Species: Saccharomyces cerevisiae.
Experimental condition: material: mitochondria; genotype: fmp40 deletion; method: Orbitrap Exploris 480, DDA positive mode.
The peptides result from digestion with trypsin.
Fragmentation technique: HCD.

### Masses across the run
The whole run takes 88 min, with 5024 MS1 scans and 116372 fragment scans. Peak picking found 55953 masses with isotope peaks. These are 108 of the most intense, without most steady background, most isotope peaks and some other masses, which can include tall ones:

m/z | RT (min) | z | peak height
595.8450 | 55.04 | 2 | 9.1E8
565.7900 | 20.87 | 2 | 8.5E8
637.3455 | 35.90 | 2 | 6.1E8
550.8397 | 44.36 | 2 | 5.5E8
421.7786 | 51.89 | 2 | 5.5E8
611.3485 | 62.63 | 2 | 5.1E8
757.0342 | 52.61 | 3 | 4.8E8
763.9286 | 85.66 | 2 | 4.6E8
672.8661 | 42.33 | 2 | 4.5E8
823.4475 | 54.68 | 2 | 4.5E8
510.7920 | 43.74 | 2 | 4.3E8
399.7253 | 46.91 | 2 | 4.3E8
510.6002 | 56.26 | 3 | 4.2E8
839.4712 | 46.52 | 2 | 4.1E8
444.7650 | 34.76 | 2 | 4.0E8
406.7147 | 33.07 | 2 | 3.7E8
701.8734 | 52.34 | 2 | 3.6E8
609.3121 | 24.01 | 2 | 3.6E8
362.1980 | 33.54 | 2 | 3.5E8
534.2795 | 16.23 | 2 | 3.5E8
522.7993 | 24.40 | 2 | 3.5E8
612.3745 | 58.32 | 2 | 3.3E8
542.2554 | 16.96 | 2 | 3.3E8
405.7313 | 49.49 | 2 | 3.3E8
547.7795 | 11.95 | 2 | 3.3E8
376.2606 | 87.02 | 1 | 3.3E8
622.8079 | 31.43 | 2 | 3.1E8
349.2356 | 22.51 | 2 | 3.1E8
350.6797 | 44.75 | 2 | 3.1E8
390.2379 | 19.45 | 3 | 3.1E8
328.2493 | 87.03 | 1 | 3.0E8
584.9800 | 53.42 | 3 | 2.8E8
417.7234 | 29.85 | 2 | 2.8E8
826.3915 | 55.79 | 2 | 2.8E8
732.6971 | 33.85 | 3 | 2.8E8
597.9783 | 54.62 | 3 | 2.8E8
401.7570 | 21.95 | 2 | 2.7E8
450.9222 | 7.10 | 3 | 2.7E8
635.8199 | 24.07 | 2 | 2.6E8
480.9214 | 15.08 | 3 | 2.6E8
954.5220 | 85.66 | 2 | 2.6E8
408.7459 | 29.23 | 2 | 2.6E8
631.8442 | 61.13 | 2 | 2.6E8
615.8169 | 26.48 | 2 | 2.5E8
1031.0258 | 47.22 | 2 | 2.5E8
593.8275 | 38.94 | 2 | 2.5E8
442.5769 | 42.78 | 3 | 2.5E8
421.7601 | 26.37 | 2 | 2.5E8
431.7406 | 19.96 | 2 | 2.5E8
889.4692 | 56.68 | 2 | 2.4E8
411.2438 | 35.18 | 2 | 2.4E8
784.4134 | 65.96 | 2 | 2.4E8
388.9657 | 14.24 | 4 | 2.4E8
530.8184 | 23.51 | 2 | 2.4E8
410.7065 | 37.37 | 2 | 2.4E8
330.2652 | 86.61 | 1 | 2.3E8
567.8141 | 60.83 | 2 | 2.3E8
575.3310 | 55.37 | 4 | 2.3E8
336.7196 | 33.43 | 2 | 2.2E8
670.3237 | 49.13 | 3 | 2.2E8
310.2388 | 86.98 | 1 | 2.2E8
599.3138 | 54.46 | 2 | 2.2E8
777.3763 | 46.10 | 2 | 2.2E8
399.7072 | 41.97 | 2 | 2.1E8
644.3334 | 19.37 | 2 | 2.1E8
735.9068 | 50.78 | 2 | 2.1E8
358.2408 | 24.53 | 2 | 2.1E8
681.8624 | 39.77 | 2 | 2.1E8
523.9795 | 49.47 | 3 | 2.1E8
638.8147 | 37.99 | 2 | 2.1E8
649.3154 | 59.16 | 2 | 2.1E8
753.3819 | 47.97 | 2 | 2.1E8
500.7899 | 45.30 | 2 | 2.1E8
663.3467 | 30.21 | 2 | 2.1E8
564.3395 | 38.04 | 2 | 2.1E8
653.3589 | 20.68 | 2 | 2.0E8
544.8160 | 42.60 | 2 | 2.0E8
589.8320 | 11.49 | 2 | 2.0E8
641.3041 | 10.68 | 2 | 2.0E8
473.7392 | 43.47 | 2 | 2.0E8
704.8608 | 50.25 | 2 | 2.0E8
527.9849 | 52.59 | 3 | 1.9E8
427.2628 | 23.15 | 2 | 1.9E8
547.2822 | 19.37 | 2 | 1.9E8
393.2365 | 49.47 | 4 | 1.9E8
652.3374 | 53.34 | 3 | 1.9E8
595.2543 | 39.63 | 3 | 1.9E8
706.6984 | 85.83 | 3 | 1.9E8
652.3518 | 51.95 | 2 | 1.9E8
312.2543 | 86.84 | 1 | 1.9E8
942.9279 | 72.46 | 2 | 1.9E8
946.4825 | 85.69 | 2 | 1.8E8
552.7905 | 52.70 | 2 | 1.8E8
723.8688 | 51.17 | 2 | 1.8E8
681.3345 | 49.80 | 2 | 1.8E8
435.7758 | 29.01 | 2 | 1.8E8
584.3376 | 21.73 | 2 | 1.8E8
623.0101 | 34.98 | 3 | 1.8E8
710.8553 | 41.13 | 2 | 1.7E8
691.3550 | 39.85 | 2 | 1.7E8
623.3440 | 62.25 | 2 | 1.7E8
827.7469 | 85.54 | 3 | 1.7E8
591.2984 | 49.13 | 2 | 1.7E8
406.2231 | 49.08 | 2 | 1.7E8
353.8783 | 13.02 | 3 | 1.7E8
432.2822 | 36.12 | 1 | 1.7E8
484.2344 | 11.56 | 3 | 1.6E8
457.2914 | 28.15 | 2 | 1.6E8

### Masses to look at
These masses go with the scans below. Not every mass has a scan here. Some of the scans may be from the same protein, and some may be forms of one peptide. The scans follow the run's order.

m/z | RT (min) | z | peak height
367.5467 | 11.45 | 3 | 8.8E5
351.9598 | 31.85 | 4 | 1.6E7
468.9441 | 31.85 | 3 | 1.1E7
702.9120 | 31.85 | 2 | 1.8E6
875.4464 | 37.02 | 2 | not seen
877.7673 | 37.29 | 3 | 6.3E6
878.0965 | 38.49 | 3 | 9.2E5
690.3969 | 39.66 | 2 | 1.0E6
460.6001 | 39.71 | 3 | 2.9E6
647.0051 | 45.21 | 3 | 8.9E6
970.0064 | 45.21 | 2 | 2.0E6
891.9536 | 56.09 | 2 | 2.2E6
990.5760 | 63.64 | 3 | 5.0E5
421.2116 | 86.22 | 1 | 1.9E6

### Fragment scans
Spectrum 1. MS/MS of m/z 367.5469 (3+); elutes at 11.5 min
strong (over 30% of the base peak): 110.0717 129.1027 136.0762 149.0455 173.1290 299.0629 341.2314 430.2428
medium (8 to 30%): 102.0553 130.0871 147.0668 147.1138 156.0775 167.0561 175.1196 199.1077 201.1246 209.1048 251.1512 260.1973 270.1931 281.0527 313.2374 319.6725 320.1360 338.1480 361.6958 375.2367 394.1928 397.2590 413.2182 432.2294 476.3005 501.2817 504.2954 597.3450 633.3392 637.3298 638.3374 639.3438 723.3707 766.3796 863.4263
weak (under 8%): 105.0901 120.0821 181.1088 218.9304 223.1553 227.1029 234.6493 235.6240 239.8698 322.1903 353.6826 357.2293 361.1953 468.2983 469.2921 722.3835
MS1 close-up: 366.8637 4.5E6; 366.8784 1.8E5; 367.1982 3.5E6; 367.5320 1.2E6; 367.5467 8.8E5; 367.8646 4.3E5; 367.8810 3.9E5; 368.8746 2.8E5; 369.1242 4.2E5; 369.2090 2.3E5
Top candidate: RLAYEAHLK (prob. 99%)
Explained peaks: 110.0717 -> immonium H; 136.0762 -> immonium Y; 129.1027 -> y1-H2O; 341.2314 -> b3; 102.0553 -> immonium E; 313.2374 -> a3; 504.2954 -> b4; 338.1480 -> internal EAH; 397.2590 -> y3; 270.1931 -> b2; 147.1138 -> y1; 476.3005 -> a4; 320.1360 -> internal EAH-H2O; 633.3392 -> b5; 130.0871 -> y1-NH3; 597.3450 -> y5; 260.1973 -> y2; 468.2983 -> y4; 322.1903 -> internal AHL; 234.6493 -> y4 2+

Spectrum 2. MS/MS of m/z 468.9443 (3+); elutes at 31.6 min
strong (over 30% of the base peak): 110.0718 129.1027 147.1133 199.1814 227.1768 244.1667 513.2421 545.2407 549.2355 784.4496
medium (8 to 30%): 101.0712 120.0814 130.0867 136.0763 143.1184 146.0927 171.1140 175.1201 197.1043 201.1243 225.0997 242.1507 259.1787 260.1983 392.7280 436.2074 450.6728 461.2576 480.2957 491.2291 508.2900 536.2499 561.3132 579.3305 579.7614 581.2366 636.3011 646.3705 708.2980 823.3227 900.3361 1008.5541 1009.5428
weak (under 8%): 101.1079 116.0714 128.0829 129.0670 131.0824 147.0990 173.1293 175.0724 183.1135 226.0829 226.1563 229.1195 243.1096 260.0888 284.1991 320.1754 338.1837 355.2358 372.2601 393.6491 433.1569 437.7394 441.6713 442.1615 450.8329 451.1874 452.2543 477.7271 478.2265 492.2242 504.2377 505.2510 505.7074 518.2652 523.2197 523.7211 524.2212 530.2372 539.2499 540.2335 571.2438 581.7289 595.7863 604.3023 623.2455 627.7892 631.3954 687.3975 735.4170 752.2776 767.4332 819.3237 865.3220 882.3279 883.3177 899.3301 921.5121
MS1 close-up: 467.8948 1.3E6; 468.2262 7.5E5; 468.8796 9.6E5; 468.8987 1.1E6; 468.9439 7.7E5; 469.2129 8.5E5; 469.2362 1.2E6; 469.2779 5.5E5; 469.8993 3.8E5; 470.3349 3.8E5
Top candidate: IGIISHPYIHVR (prob. 99%)
Explained peaks: 784.4496 -> y6; 110.0718 -> immonium H; 175.1201 -> y1; 143.1184 -> a2; 646.3705 -> y11 2+; 1008.5541 -> y8; 171.1140 -> b2; 136.0763 -> immonium Y; 392.7280 -> y6 2+; 461.2576 -> y7 2+; 561.3132 -> y9 2+; 921.5121 -> y7; 338.1837 -> internal ISH; 687.3975 -> y5; 320.1754 -> internal ISH-H2O; 284.1991 -> b3; 767.4332 -> y6-NH3

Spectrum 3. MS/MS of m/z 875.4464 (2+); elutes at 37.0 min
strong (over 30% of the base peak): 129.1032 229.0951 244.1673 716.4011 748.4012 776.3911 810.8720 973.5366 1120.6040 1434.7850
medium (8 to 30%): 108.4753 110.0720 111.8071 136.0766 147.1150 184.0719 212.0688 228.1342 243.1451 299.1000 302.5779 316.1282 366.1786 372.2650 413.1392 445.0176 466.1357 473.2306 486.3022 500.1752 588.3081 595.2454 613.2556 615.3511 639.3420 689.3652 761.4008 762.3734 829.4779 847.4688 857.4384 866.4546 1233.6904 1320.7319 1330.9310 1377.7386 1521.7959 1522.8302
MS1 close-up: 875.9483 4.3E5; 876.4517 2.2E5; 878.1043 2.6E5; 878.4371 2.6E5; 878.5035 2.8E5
Top candidate: NNSGGSLFGSITENKPK (prob. 99%)
Explained peaks: 973.5366 -> y9; 1120.6040 -> y10; 229.0951 -> b2; 716.4011 -> y6; 244.1673 -> y2; 1434.7850 -> y14; 129.1032 -> y1-H2O; 486.3022 -> y4; 1521.7959 -> y15; 1233.6904 -> y11; 1377.7386 -> y13; 829.4779 -> y7; 615.3511 -> y5; 1320.7319 -> y12; 500.1752 -> b6-NH3; 212.0688 -> b2-NH3; 147.1150 -> y1; 761.4008 -> y15 2+; 866.4546 -> precursor-H2O 2+; 372.2650 -> y3; 299.1000 -> b3-NH3; 413.1392 -> b5-NH3; 613.2556 -> b7-NH3; 689.3652 -> y13 2+; 316.1282 -> b3; 243.1451 -> internal NK

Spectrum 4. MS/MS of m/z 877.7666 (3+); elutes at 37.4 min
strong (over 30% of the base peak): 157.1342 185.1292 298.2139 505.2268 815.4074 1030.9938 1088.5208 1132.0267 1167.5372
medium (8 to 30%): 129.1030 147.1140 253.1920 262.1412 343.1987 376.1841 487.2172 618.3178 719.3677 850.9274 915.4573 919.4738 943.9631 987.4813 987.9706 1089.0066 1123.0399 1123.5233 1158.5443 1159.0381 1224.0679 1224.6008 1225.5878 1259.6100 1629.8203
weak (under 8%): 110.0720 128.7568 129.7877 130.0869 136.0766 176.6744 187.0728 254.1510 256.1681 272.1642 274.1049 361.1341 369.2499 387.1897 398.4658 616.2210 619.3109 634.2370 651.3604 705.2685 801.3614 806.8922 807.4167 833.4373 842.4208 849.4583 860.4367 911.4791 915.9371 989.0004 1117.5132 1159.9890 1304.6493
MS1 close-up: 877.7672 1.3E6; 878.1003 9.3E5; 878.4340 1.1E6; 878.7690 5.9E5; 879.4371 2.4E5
Top candidate: LAIASDSSGEAPEVNRDSITIENDK (prob. 99%)
Explained peaks: 185.1292 -> b2; 1167.5372 -> y22 2+; 1132.0267 -> y21 2+; 157.1342 -> a2; 298.2139 -> b3; 815.4074 -> y14 2+; 1030.9938 -> y19 2+; 505.2268 -> y4; 1088.5208 -> y20 2+; 943.9631 -> y17 2+; 850.9274 -> y15 2+; 376.1841 -> y3; 987.4813 -> y18 2+; 1123.5233 -> y21-NH3 2+; 719.3677 -> y6; 1159.0381 -> y22-NH3 2+; 1629.8203 -> y14; 147.1140 -> y1; 262.1412 -> y2; 129.1030 -> y1-H2O; 915.4573 -> y16 2+; 618.3178 -> y5; 343.1987 -> internal AIAS; 919.4738 -> y8; 1224.0679 -> y23 2+; 487.2172 -> y4-H2O; 1158.5443 -> y22-H2O 2+; 1259.6100 -> y24 2+; 256.1681 -> internal AIA; 254.1510 -> internal IAS-H2O; 130.0869 -> y1-NH3; 387.1897 -> internal IASD; 272.1642 -> internal IAS; 187.0728 -> internal GE; 1304.6493 -> y11; 361.1341 -> internal ASDS; 806.8922 -> y14-NH3 2+; 274.1049 -> internal ASD; 842.4208 -> y15-NH3 2+; 369.2499 -> b4

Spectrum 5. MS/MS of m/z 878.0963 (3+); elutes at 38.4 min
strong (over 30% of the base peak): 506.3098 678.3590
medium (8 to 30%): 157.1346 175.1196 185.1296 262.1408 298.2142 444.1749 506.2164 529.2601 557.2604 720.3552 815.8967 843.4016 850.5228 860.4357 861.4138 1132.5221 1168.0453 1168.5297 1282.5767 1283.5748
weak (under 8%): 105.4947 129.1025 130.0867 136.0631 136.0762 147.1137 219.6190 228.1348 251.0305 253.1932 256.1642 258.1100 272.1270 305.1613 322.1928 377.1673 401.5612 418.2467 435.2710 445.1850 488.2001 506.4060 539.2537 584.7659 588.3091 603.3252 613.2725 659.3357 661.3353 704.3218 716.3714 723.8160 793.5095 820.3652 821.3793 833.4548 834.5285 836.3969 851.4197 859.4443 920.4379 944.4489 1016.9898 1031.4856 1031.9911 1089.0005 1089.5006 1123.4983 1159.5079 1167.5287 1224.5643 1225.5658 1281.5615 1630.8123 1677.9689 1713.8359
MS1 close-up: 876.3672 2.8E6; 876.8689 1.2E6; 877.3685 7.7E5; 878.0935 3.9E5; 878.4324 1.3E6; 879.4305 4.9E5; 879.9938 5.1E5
Compared with scan 4, the neutral mass is about 0.99 Da heavier. Shared peaks include scan 4's b2, b3, y1 and y2. Shifted by that mass, divided by the ion's charge: that scan's y3 to 377.1673, y4 to 506.2164, y6 to 720.3552, y14 to 1630.8123, y14 2+ to 815.8967.
Top candidate: LAIASDSSGEAPEVNRDSITIEN[+0.9840]DK (prob. 99%)
Explained peaks: 185.1296 -> b2; 262.1408 -> y2; 157.1346 -> a2; 1132.5221 -> y21 2+; 1168.0453 -> y22 2+; 298.2142 -> b3; 720.3552 -> y6; 506.2164 -> y4; 815.8967 -> y14 2+; 1031.9911 -> y19 2+ isotope; 377.1673 -> y3; 851.4197 -> y15 2+; 944.4489 -> y17 2+; 129.1025 -> y1-H2O; 1630.8123 -> y14; 1089.5006 -> y20 2+ isotope; 147.1137 -> y1; 1031.4856 -> y19 2+; 1224.5643 -> y23 2+; 1159.5079 -> y22-NH3 2+; 1089.0005 -> y20 2+; 1123.4983 -> y21-H2O 2+; 130.0867 -> y1-NH3; 488.2001 -> y4-H2O; 258.1100 -> internal GEA

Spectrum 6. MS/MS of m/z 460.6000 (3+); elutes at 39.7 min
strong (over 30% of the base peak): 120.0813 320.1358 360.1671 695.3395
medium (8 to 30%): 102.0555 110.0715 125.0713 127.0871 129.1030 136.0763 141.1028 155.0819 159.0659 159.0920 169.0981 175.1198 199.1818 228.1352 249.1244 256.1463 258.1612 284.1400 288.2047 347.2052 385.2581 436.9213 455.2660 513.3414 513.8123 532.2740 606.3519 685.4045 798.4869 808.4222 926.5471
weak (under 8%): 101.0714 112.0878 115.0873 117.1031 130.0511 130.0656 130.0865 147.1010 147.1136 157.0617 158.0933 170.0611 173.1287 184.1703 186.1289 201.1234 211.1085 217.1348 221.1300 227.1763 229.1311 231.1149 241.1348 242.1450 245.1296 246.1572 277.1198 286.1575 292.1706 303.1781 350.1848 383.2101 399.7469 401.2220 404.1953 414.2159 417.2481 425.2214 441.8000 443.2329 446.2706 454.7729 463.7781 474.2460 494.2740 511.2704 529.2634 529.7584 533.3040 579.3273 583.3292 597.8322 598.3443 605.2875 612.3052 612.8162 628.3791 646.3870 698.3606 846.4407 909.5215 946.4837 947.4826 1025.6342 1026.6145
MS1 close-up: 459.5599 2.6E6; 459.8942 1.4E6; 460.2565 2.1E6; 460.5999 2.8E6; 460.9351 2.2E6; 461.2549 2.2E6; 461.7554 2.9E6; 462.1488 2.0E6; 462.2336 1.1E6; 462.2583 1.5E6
Top candidate: APWVQLGDKPIR (prob. 99%)
Explained peaks: 175.1198 -> y1; 385.2581 -> y3; 685.4045 -> y6; 141.1028 -> a2; 798.4869 -> y7; 436.9213 -> y11 3+; 159.0920 -> immonium W; 926.5471 -> y8; 606.3519 -> y10 2+; 455.2660 -> y8-NH3 2+; 169.0981 -> b2; 288.2047 -> y2; 463.7781 -> y8 2+; 454.7729 -> y8-H2O 2+; 414.2159 -> internal WVQ; 511.2704 -> internal PWVQ; 101.0714 -> immonium Q; 628.3791 -> y5; 158.0933 -> y1-NH3; 909.5215 -> y8-NH3; 597.8322 -> y10-NH3 2+; 399.7469 -> y7 2+; 383.2101 -> internal PWV; 112.0878 -> immonium R-NH3
Likely interfering peptide: LLYDEIR (2+, m/z 461.26): 227.1763 -> b2; 417.2481 -> y3; 532.2740 -> y4; 695.3395 -> y5; 808.4222 -> y6

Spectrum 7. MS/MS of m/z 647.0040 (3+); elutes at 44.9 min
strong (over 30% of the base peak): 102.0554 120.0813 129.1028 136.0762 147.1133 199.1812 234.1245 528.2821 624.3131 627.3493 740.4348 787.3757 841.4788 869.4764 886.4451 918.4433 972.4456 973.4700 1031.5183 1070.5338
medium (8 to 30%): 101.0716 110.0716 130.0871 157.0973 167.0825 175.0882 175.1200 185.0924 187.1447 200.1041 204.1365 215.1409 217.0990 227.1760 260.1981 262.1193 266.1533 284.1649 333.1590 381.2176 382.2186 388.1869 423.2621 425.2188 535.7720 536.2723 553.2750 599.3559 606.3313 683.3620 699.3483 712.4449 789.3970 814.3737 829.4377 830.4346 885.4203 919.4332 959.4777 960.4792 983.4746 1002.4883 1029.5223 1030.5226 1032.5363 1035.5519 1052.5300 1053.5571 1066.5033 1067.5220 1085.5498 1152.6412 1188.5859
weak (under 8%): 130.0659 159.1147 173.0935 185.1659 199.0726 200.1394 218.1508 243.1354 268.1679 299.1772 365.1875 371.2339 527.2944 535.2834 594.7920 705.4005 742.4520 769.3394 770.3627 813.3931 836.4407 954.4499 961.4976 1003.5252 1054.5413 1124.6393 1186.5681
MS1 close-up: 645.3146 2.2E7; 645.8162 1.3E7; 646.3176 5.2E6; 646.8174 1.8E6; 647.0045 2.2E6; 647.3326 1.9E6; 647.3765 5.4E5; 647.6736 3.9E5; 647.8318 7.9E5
Top candidate: REIEVLEPSVYAQSYR (prob. 99%)
Explained peaks: 869.4764 -> b7; 787.3757 -> y6; 136.0762 -> immonium Y; 627.3493 -> b5; 1070.5338 -> y9; 740.4348 -> b6; 624.3131 -> y5; 102.0554 -> immonium E; 973.4700 -> y8; 841.4788 -> a7; 528.2821 -> b4; 886.4451 -> y7; 553.2750 -> y4; 1035.5519 -> b9-H2O; 175.1200 -> y1; 536.2723 -> y9 2+ isotope; 1053.5571 -> b9; 535.7720 -> y9 2+; 101.0716 -> immonium Q; 425.2188 -> y3; 1052.5300 -> y9-H2O; 1152.6412 -> b10; 599.3559 -> a5; 1124.6393 -> a10

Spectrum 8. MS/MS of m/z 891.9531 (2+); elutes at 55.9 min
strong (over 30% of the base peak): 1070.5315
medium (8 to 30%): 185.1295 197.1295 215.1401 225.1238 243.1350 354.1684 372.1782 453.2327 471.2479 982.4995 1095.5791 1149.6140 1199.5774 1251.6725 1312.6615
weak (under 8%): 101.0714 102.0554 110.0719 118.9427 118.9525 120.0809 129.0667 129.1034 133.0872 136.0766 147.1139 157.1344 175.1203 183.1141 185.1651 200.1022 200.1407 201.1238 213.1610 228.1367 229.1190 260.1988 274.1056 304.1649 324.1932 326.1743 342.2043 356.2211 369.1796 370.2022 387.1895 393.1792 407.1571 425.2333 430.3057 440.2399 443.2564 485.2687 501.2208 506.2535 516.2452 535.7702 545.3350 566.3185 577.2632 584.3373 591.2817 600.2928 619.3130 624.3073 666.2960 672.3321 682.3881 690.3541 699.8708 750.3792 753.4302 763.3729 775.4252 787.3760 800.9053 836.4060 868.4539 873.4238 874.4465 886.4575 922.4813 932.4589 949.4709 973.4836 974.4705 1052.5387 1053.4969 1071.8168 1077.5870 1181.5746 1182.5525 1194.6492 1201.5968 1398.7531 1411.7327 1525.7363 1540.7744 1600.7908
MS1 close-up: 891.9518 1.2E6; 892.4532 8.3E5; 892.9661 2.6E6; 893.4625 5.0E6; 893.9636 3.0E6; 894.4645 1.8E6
Against scan 7, the neutral mass is about 156.10 Da lighter. The peaks in common include scan 7's y1, y5, y6, y7, y8, y9 and y9 2+. Moved by the same mass: scan 7's b4 to 372.1782 (b3 here), b5 to 471.2479 (b4 here), b6 to 584.3373 (b5 here).
Top candidate: EIEVLEPSVYAQSYR (prob. 99%)
Explained peaks: 1070.5315 -> y9; 1199.5774 -> y10; 372.1782 -> b3; 1312.6615 -> y11; 215.1401 -> a2; 243.1350 -> b2; 471.2479 -> b4; 354.1684 -> b3-H2O; 225.1238 -> b2-H2O; 453.2327 -> b4-H2O; 102.0554 -> a1; 229.1190 -> internal EV; 787.3760 -> y6; 1411.7327 -> y12; 175.1203 -> y1; 342.2043 -> internal IEV; 624.3073 -> y5; 136.0766 -> immonium Y; 1181.5746 -> y10-H2O; 201.1238 -> internal EV-CO; 1053.4969 -> y9-NH3; 324.1932 -> internal IEV-H2O; 1540.7744 -> y13; 535.7702 -> y9 2+; 973.4836 -> y8; 584.3373 -> b5; 185.1651 -> internal VL-CO; 213.1610 -> internal VL; 101.0714 -> immonium Q; 886.4575 -> y7; 443.2564 -> a4; 1182.5525 -> y10-NH3; 600.2928 -> y10 2+; 566.3185 -> b5-H2O; 200.1022 -> internal AQ; 591.2817 -> y10-H2O 2+

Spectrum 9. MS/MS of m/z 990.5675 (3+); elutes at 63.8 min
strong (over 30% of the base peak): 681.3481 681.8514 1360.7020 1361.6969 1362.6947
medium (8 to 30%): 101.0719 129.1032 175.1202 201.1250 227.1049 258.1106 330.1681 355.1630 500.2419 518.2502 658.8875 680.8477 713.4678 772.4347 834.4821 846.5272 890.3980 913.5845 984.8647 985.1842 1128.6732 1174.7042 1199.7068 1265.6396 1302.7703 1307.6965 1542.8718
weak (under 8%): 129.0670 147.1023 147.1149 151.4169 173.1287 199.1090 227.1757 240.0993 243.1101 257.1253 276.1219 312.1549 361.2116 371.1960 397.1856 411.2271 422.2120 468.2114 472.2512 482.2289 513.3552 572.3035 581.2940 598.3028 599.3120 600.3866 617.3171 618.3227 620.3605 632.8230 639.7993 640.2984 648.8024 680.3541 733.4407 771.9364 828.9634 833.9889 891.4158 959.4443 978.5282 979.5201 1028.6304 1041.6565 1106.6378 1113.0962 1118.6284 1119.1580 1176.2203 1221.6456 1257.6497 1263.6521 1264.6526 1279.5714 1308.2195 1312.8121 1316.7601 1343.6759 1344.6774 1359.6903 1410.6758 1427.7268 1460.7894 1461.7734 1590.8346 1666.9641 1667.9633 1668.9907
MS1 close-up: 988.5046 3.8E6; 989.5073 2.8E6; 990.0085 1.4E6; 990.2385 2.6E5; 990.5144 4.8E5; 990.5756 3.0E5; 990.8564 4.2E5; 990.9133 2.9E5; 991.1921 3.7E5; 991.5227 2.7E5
Top candidate: LLQQHIISLQQPEQLASQSLLSPLKR at M+1 (prob. 75%); alternatively LLQQHIISLQQPEQ[+0.9840]LASQSLLSPLKR (prob. 15%)
The 1 Da shift has two readings: isotope or deamidation.
Explained peaks under the best match: 1199.7068 -> y11; 1128.6732 -> y10; 101.0719 -> immonium Q; 846.5272 -> b7; 1302.7703 -> b11; 1174.7042 -> b10; 913.5845 -> y8; 713.4678 -> y6; 175.1202 -> y1; 600.3866 -> y5; 833.9889 -> y15 2+; 620.3605 -> b5; 1312.8121 -> y12; 733.4407 -> b6; 1667.9633 -> y15 isotope; 513.3552 -> y4; 1666.9641 -> y15; 828.9634 -> b14 2+; 1041.6565 -> y9; 1118.6284 -> y20 2+; 1028.6304 -> b9-H2O; 227.1757 -> b2

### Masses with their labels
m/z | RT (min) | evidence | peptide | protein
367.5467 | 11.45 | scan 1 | RLAYEAHLK | MRPL22
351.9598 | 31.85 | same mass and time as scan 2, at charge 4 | IGIISHPYIHVR | MRPL22
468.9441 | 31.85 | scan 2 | IGIISHPYIHVR | MRPL22
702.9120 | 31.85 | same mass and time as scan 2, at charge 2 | IGIISHPYIHVR | MRPL22
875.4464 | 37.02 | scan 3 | NNSGGSLFGSITENKPK | MRPL22
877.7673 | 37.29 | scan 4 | LAIASDSSGEAPEVNRDSITIENDK | MRPL22
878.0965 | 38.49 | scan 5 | LAIASDSSGEAPEVNRDSITIEN[+0.9840]DK | MRPL22
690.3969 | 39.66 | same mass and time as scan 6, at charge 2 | APWVQLGDKPIR | MRPL22
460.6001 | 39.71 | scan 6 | APWVQLGDKPIR | MRPL22
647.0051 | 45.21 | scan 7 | REIEVLEPSVYAQSYR | MRPL22
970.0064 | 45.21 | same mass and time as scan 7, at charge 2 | REIEVLEPSVYAQSYR | MRPL22
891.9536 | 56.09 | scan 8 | EIEVLEPSVYAQSYR | MRPL22
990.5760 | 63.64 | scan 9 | LLQQHIISLQQPEQLASQSLLSPLKR at M+1 (uncertain) | MRPL22
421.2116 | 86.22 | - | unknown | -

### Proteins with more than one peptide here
- Scans 1, 2, 3, 4, 5, 6, 7, 8 and 9: 8 peptides of Large ribosomal subunit protein uL22m (MRPL22, P53881). These scans cover residues 35-51, 68-118, 154-169, 253-264, 276-284 and 289-300 of its 309 residues.